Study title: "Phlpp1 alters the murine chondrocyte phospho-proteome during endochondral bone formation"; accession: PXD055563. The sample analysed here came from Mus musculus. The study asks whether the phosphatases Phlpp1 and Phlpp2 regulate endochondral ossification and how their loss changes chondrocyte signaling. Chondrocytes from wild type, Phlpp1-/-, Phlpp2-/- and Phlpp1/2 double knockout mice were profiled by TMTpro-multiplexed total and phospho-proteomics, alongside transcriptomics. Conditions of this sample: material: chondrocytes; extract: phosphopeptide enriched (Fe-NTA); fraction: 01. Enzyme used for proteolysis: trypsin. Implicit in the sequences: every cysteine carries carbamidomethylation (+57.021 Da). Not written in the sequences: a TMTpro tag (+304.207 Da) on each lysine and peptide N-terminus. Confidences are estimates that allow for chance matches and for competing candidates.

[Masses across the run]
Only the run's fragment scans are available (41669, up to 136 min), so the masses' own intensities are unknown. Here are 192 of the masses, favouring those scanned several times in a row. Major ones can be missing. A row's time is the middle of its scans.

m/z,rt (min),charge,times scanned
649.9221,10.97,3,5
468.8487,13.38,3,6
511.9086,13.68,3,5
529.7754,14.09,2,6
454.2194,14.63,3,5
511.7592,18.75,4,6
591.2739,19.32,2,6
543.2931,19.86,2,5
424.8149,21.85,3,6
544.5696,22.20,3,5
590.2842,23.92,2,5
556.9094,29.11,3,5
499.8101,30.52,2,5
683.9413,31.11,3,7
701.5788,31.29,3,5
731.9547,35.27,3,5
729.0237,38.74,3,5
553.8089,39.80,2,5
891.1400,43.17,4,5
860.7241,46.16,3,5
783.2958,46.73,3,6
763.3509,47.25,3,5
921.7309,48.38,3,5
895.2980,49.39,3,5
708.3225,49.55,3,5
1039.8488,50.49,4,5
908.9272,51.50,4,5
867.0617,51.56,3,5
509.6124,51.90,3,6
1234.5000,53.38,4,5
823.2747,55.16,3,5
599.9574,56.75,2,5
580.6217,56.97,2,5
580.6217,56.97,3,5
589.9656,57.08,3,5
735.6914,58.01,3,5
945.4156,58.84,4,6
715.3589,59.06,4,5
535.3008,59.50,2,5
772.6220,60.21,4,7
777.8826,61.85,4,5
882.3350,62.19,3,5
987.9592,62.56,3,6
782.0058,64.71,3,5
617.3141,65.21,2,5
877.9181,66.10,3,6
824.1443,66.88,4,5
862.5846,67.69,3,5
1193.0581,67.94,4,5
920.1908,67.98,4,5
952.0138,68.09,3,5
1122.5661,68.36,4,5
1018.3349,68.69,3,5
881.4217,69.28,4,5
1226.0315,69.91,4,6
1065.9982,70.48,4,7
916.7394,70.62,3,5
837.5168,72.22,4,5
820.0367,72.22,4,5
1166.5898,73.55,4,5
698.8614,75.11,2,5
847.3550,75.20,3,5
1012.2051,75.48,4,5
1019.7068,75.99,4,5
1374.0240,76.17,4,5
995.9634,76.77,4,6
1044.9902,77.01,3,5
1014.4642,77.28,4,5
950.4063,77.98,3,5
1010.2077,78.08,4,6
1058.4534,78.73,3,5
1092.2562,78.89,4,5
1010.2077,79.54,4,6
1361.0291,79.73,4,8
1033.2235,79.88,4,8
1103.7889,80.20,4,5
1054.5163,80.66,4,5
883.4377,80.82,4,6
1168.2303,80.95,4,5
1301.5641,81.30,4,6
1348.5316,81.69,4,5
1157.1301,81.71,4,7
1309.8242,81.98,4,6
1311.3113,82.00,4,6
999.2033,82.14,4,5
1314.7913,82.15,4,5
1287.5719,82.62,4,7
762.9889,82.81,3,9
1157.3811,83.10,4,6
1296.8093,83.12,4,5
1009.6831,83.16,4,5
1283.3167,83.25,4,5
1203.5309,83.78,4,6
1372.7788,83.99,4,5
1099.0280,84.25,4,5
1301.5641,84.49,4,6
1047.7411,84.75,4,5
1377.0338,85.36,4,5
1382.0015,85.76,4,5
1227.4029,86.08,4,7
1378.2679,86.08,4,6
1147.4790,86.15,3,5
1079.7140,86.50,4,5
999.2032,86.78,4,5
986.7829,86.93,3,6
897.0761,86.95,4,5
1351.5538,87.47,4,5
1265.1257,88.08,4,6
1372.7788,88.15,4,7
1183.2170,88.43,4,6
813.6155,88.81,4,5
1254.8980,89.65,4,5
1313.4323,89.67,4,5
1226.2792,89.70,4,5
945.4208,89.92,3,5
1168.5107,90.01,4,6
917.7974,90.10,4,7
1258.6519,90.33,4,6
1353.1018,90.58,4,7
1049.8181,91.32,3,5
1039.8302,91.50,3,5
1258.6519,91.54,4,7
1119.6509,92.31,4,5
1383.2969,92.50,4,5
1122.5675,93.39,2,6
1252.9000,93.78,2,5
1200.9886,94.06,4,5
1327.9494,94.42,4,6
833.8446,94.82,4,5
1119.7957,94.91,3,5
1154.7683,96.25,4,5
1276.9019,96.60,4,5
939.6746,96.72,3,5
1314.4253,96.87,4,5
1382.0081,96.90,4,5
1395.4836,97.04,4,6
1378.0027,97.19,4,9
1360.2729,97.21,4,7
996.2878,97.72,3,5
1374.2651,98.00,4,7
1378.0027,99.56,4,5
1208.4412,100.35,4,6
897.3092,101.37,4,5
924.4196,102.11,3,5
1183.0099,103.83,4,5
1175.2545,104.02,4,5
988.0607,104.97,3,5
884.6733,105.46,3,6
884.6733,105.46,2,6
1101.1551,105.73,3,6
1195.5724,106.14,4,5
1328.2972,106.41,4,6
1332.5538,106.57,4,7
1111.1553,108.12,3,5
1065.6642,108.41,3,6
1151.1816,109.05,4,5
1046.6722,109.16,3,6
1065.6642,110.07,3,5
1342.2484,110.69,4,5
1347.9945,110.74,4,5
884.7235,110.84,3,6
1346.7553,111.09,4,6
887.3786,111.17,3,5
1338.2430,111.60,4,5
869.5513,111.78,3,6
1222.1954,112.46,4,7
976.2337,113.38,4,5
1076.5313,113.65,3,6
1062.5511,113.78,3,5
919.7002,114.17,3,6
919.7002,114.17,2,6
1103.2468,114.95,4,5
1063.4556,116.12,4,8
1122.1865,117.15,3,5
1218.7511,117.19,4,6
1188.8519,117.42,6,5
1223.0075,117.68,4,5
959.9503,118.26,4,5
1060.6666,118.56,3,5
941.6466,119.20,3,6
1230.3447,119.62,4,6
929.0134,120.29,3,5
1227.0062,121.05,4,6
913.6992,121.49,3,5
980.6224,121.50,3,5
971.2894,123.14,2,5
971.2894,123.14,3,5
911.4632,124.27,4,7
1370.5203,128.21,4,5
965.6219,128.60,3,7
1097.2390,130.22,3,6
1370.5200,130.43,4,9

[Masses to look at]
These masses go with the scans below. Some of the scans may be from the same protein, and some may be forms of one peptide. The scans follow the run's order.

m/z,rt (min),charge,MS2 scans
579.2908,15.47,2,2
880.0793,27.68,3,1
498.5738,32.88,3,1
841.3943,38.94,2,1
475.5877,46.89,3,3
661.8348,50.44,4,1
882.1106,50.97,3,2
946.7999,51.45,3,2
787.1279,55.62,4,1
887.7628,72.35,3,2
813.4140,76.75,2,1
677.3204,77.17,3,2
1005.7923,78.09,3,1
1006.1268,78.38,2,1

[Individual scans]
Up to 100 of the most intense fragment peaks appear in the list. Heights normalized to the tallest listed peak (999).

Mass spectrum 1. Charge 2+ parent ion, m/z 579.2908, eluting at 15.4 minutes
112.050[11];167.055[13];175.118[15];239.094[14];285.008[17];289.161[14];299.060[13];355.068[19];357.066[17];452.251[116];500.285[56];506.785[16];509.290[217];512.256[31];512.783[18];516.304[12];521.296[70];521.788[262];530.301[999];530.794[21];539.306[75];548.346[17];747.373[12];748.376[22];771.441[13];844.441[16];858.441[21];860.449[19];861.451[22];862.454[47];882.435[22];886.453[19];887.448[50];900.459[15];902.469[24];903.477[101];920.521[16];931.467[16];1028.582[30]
Sequence: SRPGS(ph)GGR
Conf.: very likely, 85%
Close rivals: none found
Fragment ions: 175.118 = y1, 289.161 = y3, 512.256 = y6-H3PO4, 530.301 = precursor-H3PO4++, 548.346 = b2, 771.441 = b5-H3PO4

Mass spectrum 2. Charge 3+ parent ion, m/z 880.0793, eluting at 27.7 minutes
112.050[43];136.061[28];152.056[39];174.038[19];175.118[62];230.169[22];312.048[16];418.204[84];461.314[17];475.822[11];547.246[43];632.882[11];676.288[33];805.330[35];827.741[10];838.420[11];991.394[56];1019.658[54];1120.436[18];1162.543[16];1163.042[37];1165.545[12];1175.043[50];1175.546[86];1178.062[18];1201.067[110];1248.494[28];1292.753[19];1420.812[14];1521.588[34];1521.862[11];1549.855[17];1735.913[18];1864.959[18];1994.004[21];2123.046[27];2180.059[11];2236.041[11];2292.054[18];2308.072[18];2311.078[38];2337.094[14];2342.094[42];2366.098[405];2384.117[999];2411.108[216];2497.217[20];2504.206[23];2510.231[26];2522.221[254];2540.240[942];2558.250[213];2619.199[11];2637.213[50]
Sequence: RKGS(ph)GSEQEGEEEEGGER
Conf.: very likely, 90%
Close rivals: RKGSGS(ph)EQEGEEEEGGER [long shot, 5%]
The doubt is over which residue is modified.
Fragment ions under the best match: 175.118 = y1, 418.204 = y4, 461.314 = b1, 475.822 = b3++, 547.246 = y5, 676.288 = y6, 805.330 = y7, 991.394 = y9, 1019.658 = b4-H3PO4, 1120.436 = y10, 1248.494 = y11, 1292.753 = b7-H3PO4, 1420.812 = b8-H3PO4, 1521.588 = y14, 1549.855 = b9-H3PO4, 1735.913 = b11-H3PO4, 1864.959 = b12-H3PO4, 1994.004 = b13-H3PO4, 2123.046 = b14-H3PO4, 2180.059 = b15-H3PO4

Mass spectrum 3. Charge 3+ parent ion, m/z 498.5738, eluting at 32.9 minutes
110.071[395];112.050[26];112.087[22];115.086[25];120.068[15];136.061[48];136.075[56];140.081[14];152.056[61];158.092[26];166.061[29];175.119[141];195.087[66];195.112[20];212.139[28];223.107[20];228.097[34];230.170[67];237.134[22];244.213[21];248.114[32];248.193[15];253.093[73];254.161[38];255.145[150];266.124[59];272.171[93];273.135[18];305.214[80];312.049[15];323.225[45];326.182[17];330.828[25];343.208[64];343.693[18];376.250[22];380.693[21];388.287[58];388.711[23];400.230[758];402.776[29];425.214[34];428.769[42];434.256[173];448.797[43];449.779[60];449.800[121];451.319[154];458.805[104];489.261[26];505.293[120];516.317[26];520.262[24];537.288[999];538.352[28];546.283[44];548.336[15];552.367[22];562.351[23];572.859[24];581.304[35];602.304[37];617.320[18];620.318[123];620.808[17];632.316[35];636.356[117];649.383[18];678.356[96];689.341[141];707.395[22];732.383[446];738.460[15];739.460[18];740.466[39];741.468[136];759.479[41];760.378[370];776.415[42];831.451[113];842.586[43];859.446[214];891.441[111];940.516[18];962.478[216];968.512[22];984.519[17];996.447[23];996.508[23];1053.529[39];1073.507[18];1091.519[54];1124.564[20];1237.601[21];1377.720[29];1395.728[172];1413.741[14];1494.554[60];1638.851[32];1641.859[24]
Sequence: EADS(ph)AVHGAPR
Conf.: near certain, 99%
Close rivals: none found
Fragment ions: 110.071 = H immonium, 112.087 = R-NH3 immonium, 158.092 = y1-NH3, 175.119 = y1, 195.087 = internal HG, 237.134 = internal VH, 254.161 = y2-H2O, 255.145 = y2-NH3, 266.124 = internal HGA, 272.171 = y2, 305.214 = cleaved tag, 326.182 = y3-NH3, 343.208 = y3, 388.711 = y8-H3PO4++, 400.230 = y4, 434.256 = b1, 505.293 = b2, 520.262 = y5-NH3, 537.288 = y5, 602.304 = b3-H2O, 620.318 = b3, 636.356 = y6, 689.341 = b4-H3PO4, 707.395 = y7, 760.378 = b5-H3PO4, 776.415 = y8-H3PO4, 859.446 = b6-H3PO4, 891.441 = y9-H3PO4, 962.478 = y10-H3PO4, 996.508 = b7-H3PO4, 1053.529 = b8-H3PO4, 1124.564 = b9-H3PO4

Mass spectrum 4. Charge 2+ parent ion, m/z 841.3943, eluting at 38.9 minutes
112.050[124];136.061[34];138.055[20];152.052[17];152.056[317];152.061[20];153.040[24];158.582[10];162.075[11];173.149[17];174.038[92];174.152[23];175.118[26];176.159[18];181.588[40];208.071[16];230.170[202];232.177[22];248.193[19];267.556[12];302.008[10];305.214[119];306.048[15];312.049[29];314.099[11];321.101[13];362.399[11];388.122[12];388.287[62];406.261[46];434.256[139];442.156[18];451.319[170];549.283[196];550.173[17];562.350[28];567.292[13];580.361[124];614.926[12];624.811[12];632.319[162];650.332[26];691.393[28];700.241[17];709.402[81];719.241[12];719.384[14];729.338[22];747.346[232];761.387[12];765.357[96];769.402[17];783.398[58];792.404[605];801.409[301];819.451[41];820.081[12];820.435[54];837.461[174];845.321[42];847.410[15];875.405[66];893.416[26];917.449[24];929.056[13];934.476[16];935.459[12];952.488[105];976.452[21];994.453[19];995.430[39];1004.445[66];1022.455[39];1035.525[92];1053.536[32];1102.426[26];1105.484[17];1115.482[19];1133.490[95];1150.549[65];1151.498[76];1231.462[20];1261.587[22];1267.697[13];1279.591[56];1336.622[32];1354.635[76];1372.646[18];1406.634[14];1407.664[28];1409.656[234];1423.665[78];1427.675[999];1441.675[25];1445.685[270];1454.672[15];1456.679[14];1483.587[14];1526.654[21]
Sequence: EDT(ph)DQEEK
Conf.: near certain, 99%
Close rivals: none found
Fragment ions: 305.214 = cleaved tag, 406.261 = a1, 434.256 = b1, 451.319 = y1, 549.283 = b2, 562.350 = y2-H2O, 580.361 = y2, 632.319 = b3-H3PO4, 691.393 = y3-H2O, 709.402 = y3, 747.346 = b4-H3PO4, 792.404 = precursor-H3PO4++, 819.451 = y4-H2O, 820.435 = y4-NH3, 837.461 = y4, 845.321 = b4, 875.405 = b5-H3PO4, 934.476 = y5-H2O, 935.459 = y5-NH3, 952.488 = y5, 1004.445 = b6-H3PO4, 1035.525 = y6-H3PO4, 1102.426 = b6, 1115.482 = y6-H2O, 1150.549 = y7-H3PO4, 1231.462 = b7

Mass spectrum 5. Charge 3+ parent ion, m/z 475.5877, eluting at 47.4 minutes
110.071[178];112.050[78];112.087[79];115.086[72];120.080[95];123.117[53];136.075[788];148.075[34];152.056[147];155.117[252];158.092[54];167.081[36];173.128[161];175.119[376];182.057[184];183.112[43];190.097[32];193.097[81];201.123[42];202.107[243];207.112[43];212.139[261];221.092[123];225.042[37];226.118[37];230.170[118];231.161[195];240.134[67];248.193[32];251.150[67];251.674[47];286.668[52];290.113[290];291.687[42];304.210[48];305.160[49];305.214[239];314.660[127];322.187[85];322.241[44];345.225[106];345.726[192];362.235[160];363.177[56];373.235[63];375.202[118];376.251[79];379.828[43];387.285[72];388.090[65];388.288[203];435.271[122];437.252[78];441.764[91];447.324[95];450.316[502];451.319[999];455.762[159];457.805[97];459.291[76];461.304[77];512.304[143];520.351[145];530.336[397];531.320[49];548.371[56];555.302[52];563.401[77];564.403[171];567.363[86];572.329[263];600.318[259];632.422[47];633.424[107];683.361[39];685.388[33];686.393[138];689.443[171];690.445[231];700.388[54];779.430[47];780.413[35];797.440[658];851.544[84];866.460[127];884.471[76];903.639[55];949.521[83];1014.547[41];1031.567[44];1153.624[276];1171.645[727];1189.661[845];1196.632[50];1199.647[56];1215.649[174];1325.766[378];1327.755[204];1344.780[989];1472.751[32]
Sequence: RS(ph)PQHLFR
Conf.: near certain, 99%
Close rivals: none found
Fragment ions: 110.071 = H immonium, 112.087 = R-NH3 immonium, 120.080 = F immonium, 158.092 = y1-NH3, 175.119 = y1, 231.161 = b1++, 286.668 = y4++, 305.160 = y2-NH3, 305.214 = cleaved tag, 314.660 = b2++, 322.187 = y2, 363.177 = internal PQH, 435.271 = y3, 530.336 = b2-H3PO4, 555.302 = y4-NH3, 572.329 = y4, 600.318 = a2, 683.361 = y5-NH3, 700.388 = y5, 780.413 = y6-NH3, 797.440 = y6, 866.460 = y7-H3PO4

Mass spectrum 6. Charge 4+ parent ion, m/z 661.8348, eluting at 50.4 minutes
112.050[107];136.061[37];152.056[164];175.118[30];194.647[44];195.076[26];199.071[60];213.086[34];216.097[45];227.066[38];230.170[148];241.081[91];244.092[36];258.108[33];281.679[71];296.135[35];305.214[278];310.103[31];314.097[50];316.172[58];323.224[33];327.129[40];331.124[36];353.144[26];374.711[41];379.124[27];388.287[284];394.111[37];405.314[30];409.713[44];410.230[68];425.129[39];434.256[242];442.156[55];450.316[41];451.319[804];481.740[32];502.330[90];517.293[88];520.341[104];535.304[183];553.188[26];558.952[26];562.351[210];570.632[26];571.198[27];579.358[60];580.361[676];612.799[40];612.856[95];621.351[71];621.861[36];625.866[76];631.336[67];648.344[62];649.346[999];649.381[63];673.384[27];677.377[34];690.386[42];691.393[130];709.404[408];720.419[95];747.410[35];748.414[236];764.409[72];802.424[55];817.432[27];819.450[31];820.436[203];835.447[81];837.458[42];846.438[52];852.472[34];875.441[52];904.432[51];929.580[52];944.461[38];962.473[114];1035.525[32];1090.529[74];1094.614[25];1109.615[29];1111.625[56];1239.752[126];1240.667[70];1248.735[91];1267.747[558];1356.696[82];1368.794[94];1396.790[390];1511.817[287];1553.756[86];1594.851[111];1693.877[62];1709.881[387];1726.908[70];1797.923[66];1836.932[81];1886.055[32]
Relative to scan 4, the neutral mass is about 962.54 Da heavier. Recurring here: scan 4's b1, y1, y2, y3 and y4. Shifted by that mass: that scan's b2 to 1511.817 (b8 here).
Sequence: ETNVSKEDT(ph)DQEEK
Conf.: very likely, 95%
Close rivals: none found
Fragment ions: 216.097 = internal TN, 244.092 = internal DQ, 258.108 = internal QE, 281.679 = y2-H2O++, 305.214 = cleaved tag, 410.230 = y4-H2O++, 434.256 = b1, 451.319 = y1, 502.330 = internal SK-H2O, 517.293 = b2-H2O, 520.341 = internal SK, 535.304 = b2, 562.351 = y2-H2O, 580.361 = y2, 621.351 = a3, 625.866 = b6-NH3++, 631.336 = b3-H2O, 649.346 = b3, 649.381 = internal SKE, 677.377 = internal KED, 690.386 = b7-NH3++, 691.393 = y3-H2O, 709.404 = y3, 720.419 = a4, 747.410 = b8-H2O++, 748.414 = b4, 764.409 = internal SKED, 817.432 = b5-H2O, 819.450 = y4-H2O, 820.436 = y4-NH3, 835.447 = b5, 837.458 = y4, 904.432 = b10++, 1035.525 = y6-H3PO4, 1239.752 = a6, 1267.747 = b6, 1368.794 = a7, 1396.790 = b7, 1511.817 = b8, 1594.851 = b9-H3PO4, 1709.881 = b10-H3PO4

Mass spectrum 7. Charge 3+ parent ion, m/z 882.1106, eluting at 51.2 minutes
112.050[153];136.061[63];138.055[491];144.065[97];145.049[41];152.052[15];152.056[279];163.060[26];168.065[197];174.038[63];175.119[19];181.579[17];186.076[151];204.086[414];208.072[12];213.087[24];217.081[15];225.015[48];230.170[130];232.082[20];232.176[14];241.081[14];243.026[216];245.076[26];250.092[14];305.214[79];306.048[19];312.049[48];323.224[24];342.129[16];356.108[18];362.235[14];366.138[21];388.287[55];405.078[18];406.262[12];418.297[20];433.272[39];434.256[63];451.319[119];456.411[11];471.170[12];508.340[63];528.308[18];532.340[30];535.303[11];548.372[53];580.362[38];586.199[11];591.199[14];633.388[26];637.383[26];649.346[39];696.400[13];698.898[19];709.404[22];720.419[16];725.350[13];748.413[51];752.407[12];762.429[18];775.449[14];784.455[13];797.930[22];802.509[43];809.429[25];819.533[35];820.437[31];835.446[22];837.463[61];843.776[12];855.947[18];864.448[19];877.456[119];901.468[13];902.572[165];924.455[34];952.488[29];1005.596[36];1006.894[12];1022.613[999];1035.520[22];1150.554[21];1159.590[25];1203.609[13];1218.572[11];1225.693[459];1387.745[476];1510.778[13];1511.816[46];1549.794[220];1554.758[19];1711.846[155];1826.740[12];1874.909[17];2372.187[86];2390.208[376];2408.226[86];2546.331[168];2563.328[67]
The same neutral mass as scan 6, in a different charge state. Recurring here: that scan's b3, b4, b5, b8, y1, y2, y3 and y4.
Sequence: ETNVSKEDT(ph)DQEEK
Conf.: very likely, 90%
Close rivals: none found
Fragment ions: 305.214 = cleaved tag, 406.262 = a1, 434.256 = b1, 451.319 = y1, 535.303 = b2, 580.362 = y2, 649.346 = b3, 698.898 = b7++, 709.404 = y3, 720.419 = a4, 748.413 = b4, 797.930 = b9-H3PO4++, 820.437 = y4-NH3, 835.446 = b5, 837.463 = y4, 952.488 = y5, 1035.520 = y6-H3PO4, 1150.554 = y7-H3PO4, 1511.816 = b8

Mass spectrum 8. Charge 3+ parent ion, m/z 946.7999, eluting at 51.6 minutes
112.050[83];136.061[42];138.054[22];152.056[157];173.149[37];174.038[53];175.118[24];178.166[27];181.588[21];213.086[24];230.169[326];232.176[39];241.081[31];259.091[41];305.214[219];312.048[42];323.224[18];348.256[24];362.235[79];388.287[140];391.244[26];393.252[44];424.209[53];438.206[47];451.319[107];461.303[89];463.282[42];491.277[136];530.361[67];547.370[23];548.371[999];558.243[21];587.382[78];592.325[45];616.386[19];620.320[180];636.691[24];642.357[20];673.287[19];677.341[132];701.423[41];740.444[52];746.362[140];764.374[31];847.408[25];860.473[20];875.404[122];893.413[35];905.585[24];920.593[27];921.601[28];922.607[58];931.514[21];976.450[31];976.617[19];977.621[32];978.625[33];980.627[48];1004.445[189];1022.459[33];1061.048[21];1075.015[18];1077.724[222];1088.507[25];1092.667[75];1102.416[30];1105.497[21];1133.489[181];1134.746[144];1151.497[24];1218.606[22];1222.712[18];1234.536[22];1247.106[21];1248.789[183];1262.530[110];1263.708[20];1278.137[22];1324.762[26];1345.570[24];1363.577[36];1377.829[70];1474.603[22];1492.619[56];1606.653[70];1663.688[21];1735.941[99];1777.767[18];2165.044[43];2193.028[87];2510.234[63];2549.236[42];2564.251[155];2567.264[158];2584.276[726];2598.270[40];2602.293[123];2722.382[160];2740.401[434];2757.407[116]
Sequence: GEEGS(ph)EEEETENGPKPK
Conf.: likely, 80%
Close rivals: GEEGSEEEET(ph)ENGPKPK [long shot, 15%]
The doubt is over which residue is modified.
Fragment ions under the best match: 241.081 = internal EE-H2O, 259.091 = internal EE, 305.214 = cleaved tag, 362.235 = b1, 451.319 = y1, 463.282 = a2, 491.277 = b2, 530.361 = y2-H2O, 548.371 = y2, 587.382 = internal GPK, 592.325 = a3, 616.386 = y6-NH3++, 620.320 = b3, 677.341 = b4, 701.423 = internal NGPK, 746.362 = b5-H3PO4, 860.473 = y10-NH3++, 875.404 = b6-H3PO4, 1004.445 = b7-H3PO4, 1061.048 = y14-H3PO4++, 1077.724 = y4, 1102.416 = b7, 1133.489 = b8-H3PO4, 1134.746 = y5, 1248.789 = y6, 1262.530 = b9-H3PO4, 1363.577 = b10-H3PO4, 1377.829 = y7, 1492.619 = b11-H3PO4, 1606.653 = b12-H3PO4, 1663.688 = b13-H3PO4, 2193.028 = b15-H3PO4

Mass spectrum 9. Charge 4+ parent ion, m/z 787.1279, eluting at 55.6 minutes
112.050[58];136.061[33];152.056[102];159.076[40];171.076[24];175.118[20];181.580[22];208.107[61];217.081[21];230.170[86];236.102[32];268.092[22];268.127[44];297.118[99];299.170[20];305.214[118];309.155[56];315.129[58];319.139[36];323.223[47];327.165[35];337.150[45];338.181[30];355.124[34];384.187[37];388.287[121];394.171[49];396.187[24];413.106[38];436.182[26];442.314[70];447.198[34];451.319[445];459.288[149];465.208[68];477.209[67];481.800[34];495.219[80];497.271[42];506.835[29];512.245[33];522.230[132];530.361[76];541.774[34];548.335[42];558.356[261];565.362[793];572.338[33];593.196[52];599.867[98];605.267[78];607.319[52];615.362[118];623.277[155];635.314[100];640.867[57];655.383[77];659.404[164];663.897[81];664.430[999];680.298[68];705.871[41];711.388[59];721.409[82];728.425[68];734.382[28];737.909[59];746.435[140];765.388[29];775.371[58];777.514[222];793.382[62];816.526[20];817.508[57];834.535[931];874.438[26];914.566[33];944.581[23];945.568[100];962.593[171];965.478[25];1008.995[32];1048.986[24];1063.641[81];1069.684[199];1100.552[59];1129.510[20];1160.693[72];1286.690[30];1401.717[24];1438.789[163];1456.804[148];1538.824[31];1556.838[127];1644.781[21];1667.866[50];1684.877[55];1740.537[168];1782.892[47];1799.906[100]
Sequence: PGVTSTS(ph)DSEDEDDQEGEKK
Conf.: toss-up, 60%
Close rivals: PGVTST(ph)SDSEDEDDQEGEKK [long shot, 35%]
The doubt is over which residue is modified.
Fragment ions under the best match: 297.118 = internal QEG-H2O, 305.214 = cleaved tag, 315.129 = internal QEG, 442.314 = y2++, 451.319 = y1, 459.288 = b2, 506.835 = y3++, 530.361 = a3, 558.356 = b3, 599.867 = y5++, 655.383 = y6-NH3++, 659.404 = b4, 663.897 = y6++, 721.409 = y7++, 728.425 = b5-H2O, 746.435 = b5, 965.478 = y11++, 1008.995 = y12++, 1069.684 = y4, 1129.510 = b8, 1538.824 = y8-H2O, 1556.838 = y8, 1667.866 = y9-H2O, 1782.892 = y10-H2O

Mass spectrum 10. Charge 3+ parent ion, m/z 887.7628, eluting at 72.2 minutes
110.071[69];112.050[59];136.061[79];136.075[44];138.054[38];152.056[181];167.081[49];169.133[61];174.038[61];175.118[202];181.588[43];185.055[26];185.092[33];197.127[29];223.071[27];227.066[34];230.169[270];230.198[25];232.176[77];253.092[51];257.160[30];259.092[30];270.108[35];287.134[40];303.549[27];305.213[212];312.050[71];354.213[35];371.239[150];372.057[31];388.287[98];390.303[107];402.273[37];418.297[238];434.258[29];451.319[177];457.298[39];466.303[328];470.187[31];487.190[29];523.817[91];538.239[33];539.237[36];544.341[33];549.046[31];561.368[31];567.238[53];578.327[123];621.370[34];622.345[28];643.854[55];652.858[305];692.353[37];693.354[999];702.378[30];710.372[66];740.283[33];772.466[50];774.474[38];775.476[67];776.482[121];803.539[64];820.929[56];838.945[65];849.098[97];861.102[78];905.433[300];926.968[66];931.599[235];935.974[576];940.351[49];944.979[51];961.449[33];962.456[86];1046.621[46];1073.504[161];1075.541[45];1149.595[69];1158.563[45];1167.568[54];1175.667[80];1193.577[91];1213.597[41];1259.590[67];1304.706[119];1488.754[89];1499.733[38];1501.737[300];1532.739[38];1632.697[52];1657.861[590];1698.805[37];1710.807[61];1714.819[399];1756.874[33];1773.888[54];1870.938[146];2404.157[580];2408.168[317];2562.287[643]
Sequence: LCDPDGLS(ph)DEEDQKPVR
Conf.: near certain, 99%
Close rivals: none found
Fragment ions: 169.133 = internal PV-CO, 175.118 = y1, 197.127 = internal PV, 257.160 = y2-NH3, 259.092 = internal EE, 270.108 = internal PDG, 305.213 = cleaved tag, 354.213 = y3-NH3, 371.239 = y3, 390.303 = a1, 402.273 = y4++, 418.297 = b1, 466.303 = y5++, 523.817 = y6++, 561.368 = internal QK, 578.327 = b2, 643.854 = y8-H2O++, 652.858 = y8++, 693.354 = b3, 710.372 = y9++, 803.539 = y4, 905.433 = b5, 931.599 = y5, 935.974 = y14-H3PO4++, 962.456 = b6, 1046.621 = y6, 1073.504 = y16-H3PO4++, 1075.541 = b7, 1175.667 = y7, 1259.590 = b9-H3PO4, 1304.706 = y8, 1488.754 = y10-H3PO4, 1632.697 = b12-H3PO4, 1773.888 = y13-H3PO4, 1870.938 = y14-H3PO4

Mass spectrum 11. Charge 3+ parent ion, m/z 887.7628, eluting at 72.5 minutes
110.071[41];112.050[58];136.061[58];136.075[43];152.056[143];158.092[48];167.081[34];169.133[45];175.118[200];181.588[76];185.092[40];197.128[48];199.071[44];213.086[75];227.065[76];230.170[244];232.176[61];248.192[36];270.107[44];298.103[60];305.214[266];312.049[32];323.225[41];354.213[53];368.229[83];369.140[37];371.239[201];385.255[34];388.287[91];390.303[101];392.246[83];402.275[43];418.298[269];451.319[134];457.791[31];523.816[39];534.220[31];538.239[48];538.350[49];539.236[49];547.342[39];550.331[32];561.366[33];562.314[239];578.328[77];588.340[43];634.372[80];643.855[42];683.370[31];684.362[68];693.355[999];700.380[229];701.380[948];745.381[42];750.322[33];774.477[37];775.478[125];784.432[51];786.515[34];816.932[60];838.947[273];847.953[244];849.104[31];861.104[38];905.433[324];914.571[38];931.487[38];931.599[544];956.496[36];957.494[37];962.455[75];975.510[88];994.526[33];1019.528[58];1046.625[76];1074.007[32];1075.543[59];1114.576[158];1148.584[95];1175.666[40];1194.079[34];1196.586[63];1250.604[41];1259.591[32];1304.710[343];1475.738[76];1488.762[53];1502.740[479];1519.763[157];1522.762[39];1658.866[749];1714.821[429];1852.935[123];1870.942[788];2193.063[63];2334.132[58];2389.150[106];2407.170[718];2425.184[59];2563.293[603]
Same precursor as scan 10 and at about the same time. Recurring here: that scan's y1, y3, y4++, y5, y6, y6++, y7 and y8.
Sequence: LCDPDGLS(ph)DEEDQKPVR
Conf.: near certain, 99%
Close rivals: none found
Fragment ions: 158.092 = y1-NH3, 169.133 = internal PV-CO, 175.118 = y1, 185.092 = internal DP-CO, 197.128 = internal PV, 213.086 = internal DP, 270.107 = internal PDG, 305.214 = cleaved tag, 354.213 = y3-NH3, 371.239 = y3, 390.303 = a1, 402.275 = y4++, 418.298 = b1, 457.791 = y5-NH3++, 523.816 = y6++, 550.331 = a2, 561.366 = internal QK, 578.328 = b2, 588.340 = y7++, 643.855 = y8-H2O++, 693.355 = b3, 786.515 = y4-NH3, 905.433 = b5, 914.571 = y5-NH3, 931.599 = y5, 962.455 = b6, 1046.625 = y6, 1075.543 = b7, 1175.666 = y7, 1259.591 = b9-H3PO4, 1304.710 = y8, 1488.762 = y10-H3PO4, 1658.866 = y12-H3PO4, 1870.942 = y14-H3PO4, 2193.063 = b14-H3PO4

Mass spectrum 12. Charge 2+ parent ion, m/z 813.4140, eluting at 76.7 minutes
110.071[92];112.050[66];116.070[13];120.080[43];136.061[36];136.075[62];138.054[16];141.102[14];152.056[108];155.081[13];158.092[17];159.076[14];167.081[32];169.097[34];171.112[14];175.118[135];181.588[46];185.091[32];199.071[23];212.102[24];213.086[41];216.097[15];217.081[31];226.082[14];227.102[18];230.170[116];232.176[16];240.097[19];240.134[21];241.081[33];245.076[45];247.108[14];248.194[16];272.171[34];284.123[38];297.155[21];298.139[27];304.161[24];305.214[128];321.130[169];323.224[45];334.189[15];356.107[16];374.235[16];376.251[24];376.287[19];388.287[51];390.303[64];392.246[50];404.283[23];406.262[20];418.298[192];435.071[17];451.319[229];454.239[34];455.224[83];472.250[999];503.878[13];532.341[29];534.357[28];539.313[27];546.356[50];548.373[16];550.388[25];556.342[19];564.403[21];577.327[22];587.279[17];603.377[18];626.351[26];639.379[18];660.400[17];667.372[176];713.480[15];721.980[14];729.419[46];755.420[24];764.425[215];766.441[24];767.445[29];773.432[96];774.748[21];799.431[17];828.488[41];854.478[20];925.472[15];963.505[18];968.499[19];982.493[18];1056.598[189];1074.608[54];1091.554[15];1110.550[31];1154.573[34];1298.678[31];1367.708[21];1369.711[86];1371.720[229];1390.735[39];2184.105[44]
Sequence: IQGGS(ph)VLDPAER
Conf.: near certain, 99%
Close rivals: none found
Fragment ions: 141.102 = internal PA-CO, 158.092 = y1-NH3, 169.097 = internal PA, 175.118 = y1, 185.091 = internal DP-CO, 213.086 = internal DP, 284.123 = internal DPA, 298.139 = internal PAE, 304.161 = y2, 305.214 = cleaved tag, 390.303 = a1, 418.298 = b1, 454.239 = y4-H2O, 455.224 = y4-NH3, 472.250 = y4, 546.356 = b2, 587.279 = y5, 603.377 = b3, 660.400 = b4, 729.419 = b5-H3PO4, 764.425 = precursor-H3PO4++, 799.431 = y7, 828.488 = b6-H3PO4, 925.472 = y9-H3PO4, 982.493 = y10-H3PO4, 1056.598 = b8-H3PO4, 1110.550 = y11-H3PO4, 1154.573 = b8

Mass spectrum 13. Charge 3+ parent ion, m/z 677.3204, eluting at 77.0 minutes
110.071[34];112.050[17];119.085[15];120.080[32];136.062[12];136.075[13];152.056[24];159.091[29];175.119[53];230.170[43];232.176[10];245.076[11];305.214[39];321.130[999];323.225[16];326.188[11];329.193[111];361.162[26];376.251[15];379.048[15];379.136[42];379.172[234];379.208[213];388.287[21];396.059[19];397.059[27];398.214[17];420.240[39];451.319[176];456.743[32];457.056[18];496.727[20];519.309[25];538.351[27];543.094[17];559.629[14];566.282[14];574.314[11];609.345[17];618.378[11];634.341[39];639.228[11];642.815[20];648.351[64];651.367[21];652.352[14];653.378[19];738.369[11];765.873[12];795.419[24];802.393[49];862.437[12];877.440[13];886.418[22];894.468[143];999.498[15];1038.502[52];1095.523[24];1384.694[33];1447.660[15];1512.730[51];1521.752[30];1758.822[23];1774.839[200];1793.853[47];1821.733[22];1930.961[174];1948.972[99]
Sequence: DVEFQDGWPRS(ph)PGR
Conf.: near certain, 99%
Close rivals: none found
Fragment ions: 120.080 = F immonium, 159.091 = W immonium, 175.119 = y1, 305.214 = cleaved tag, 326.188 = y6-H3PO4++, 329.193 = y3, 398.214 = y4-H3PO4, 420.240 = b1, 496.727 = y8++, 519.309 = b2, 642.815 = y11-H3PO4++, 648.351 = b3, 651.367 = y6-H3PO4, 795.419 = b4, 802.393 = b11-H3PO4++, 894.468 = y8-H3PO4, 1038.502 = b6, 1095.523 = b7, 1512.730 = y13-H3PO4

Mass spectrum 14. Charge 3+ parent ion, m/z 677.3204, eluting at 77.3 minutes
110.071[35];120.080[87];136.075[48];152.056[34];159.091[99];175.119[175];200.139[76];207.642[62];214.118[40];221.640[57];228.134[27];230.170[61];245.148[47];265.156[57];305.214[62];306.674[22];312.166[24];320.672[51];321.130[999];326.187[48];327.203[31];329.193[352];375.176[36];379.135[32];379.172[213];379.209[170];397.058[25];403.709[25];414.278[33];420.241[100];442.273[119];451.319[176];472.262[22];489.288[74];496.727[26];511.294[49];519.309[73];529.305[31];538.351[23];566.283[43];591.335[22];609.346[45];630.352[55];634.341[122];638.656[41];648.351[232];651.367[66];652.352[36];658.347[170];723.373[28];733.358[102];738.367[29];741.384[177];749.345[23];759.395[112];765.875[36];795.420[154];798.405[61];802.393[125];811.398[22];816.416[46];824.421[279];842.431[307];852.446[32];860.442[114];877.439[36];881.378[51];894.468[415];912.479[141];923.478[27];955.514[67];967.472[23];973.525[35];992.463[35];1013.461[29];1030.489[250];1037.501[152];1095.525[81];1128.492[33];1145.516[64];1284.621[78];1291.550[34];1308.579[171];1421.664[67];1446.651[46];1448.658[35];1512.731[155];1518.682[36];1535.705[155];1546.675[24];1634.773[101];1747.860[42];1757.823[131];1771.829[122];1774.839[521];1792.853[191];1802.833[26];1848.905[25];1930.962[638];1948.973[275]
The same precursor as scan 13 and at about the same time. Shared peaks include that scan's b1, b2, b3, b4, b7, y1, y3 and y8++.
Sequence: DVEFQDGWPRS(ph)PGR
Conf.: near certain, 99%
Close rivals: none found
Fragment ions: 120.080 = F immonium, 159.091 = W immonium, 175.119 = y1, 305.214 = cleaved tag, 312.166 = y3-NH3, 326.187 = y6-H3PO4++, 329.193 = y3, 375.176 = y6++, 420.241 = b1, 496.727 = y8++, 519.309 = b2, 648.351 = b3, 651.367 = y6-H3PO4, 749.345 = y6, 795.420 = b4, 802.393 = b11-H3PO4++, 894.468 = y8-H3PO4, 923.478 = b5, 1095.525 = b7, 1284.621 = y11-H3PO4, 1512.731 = y13-H3PO4

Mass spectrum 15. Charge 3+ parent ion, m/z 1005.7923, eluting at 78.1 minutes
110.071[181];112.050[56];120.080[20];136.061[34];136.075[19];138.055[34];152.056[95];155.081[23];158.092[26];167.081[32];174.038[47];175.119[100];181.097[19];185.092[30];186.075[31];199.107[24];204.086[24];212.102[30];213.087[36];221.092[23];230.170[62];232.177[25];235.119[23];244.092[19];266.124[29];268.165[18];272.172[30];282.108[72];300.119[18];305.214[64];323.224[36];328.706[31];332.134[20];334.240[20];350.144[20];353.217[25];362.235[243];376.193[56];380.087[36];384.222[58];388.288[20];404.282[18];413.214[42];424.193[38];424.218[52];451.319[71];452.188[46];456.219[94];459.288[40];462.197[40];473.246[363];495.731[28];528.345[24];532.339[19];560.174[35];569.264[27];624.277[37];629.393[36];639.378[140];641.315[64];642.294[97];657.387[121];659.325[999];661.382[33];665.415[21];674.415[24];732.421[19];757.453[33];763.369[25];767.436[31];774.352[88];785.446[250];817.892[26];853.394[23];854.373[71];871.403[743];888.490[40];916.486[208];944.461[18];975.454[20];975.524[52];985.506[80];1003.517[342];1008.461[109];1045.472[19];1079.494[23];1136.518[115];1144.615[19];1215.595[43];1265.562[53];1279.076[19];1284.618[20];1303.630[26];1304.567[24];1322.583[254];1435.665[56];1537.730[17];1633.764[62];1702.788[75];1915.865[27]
Sequence: GPPTQMSPDS(ph)PTLGEGAHPDWPGGSR
Conf.: near certain, 98%
Close rivals: none found
Fragment ions: 110.071 = H immonium, 155.081 = internal PG, 158.092 = y1-NH3, 167.081 = internal SP-H2O, 175.119 = y1, 181.097 = internal PT-H2O, 185.092 = internal SP, 199.107 = internal PT, 212.102 = internal PGG, 213.087 = internal PD, 235.119 = internal HP, 244.092 = internal GEG, 266.124 = internal GAH, 282.108 = internal SPD-H2O, 300.119 = internal SPD, 305.214 = cleaved tag, 334.240 = a1, 350.144 = internal HPD, 362.235 = b1, 376.193 = y4, 380.087 = internal PDS(ph), 424.218 = internal PPTQ, 456.219 = y5-NH3, 459.288 = b2, 473.246 = y5, 495.731 = y9-H2O++, 528.345 = a3, 624.277 = y12-H2O++, 629.393 = a4, 639.378 = b4-H2O, 641.315 = y6-H2O, 642.294 = y6-NH3, 657.387 = b4, 659.325 = y6, 757.453 = a5, 767.436 = b5-H2O, 774.352 = y7, 785.446 = b5, 853.394 = y8-H2O, 854.373 = y8-NH3, 871.403 = y8, 888.490 = a6, 916.486 = b6, 975.524 = a7, 985.506 = b7-H2O, 1003.517 = b7, 1008.461 = y9, 1079.494 = y10, 1136.518 = y11, 1215.595 = b9, 1265.562 = y12, 1284.618 = b10-H3PO4, 1304.567 = y13-H2O, 1322.583 = y13, 1435.665 = y14, 1633.764 = y16, 1702.788 = y17-H3PO4

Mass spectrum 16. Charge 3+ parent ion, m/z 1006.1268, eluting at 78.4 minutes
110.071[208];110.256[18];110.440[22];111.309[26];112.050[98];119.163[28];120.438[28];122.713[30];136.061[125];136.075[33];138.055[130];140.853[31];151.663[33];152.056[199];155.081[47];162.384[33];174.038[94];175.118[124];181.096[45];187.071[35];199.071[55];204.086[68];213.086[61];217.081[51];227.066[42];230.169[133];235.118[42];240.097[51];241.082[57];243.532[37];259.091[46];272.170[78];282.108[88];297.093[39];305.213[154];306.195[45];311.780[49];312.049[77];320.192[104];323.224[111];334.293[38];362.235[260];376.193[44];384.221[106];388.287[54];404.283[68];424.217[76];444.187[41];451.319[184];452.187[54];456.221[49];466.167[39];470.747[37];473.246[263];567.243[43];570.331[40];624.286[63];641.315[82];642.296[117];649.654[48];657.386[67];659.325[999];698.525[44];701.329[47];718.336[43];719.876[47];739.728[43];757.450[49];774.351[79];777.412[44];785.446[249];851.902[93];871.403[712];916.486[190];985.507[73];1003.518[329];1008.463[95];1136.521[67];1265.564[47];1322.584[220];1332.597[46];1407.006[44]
Sequence: GPPTQMSPDS(ph)PTLGEGAHPDWPGGSR selected as M+1
Conf.: very likely, 90%
Close rivals: GPPTQMSPDSPT(ph)LGEGAHPDWPGGSR selected as M+1 [long shot, 10%]
The doubt is over which residue is modified.
Fragment ions under the best match: 110.071 = H immonium, 155.081 = internal PG, 175.118 = y1, 187.071 = internal GE, 213.086 = internal PD, 235.118 = internal HP, 305.213 = cleaved tag, 362.235 = b1, 376.193 = y4, 424.217 = internal PPTQ, 444.187 = internal QMSP, 456.221 = y5-NH3, 473.246 = y5, 624.286 = y12-H2O++, 641.315 = y6-H2O, 642.296 = y6-NH3, 657.386 = b4, 659.325 = y6, 718.336 = y14++, 757.450 = a5, 774.351 = y7, 785.446 = b5, 851.902 = y17-H3PO4++, 871.403 = y8, 916.486 = b6, 985.507 = b7-H2O, 1003.518 = b7, 1008.463 = y9, 1136.521 = y11, 1265.564 = y12, 1322.584 = y13

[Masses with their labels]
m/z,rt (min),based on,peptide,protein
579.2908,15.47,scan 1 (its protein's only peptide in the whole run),SRPGS(ph)GGR,Otud3 (rests on one peptide)
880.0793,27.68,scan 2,RKGS(ph)GSEQEGEEEEGGER (site uncertain),Ctr9
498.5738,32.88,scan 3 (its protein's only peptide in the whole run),EADS(ph)AVHGAPR,Mfsd1 (rests on one peptide)
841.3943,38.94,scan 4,EDT(ph)DQEEK,Psip1
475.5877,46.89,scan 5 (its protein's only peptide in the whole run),RS(ph)PQHLFR,Adcy2 (rests on one peptide)
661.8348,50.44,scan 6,ETNVSKEDT(ph)DQEEK,Psip1
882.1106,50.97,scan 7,ETNVSKEDT(ph)DQEEK,Psip1
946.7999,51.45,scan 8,GEEGS(ph)EEEETENGPKPK (site uncertain),Ctr9
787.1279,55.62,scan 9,PGVTSTS(ph)DSEDEDDQEGEKK (site uncertain),Psip1
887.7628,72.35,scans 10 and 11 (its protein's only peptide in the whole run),LCDPDGLS(ph)DEEDQKPVR,Cramp1 (rests on one peptide)
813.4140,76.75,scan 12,IQGGS(ph)VLDPAER,Dst
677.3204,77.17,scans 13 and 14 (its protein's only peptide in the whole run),DVEFQDGWPRS(ph)PGR,Sipa1l3 (rests on one peptide)
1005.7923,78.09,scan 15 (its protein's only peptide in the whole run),GPPTQMSPDS(ph)PTLGEGAHPDWPGGSR,Jade2 (rests on one peptide)
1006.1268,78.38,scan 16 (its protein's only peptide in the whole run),GPPTQMSPDS(ph)PTLGEGAHPDWPGGSR selected as M+1 (site uncertain),Jade2 (rests on one peptide)

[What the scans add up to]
- Scans 2 and 8: 2 peptides of RNA polymerase-associated protein CTR9 homolog (Ctr9, Q62018). These scans cover residues 938-955 and 966-982 of its 1173 residues.
- Scans 4, 6, 7 and 9: 3 peptides of PC4 and SFRS1-interacting protein (Psip1, Q99JF8). These scans cover residues 114-127 and 266-285 of its 528 residues.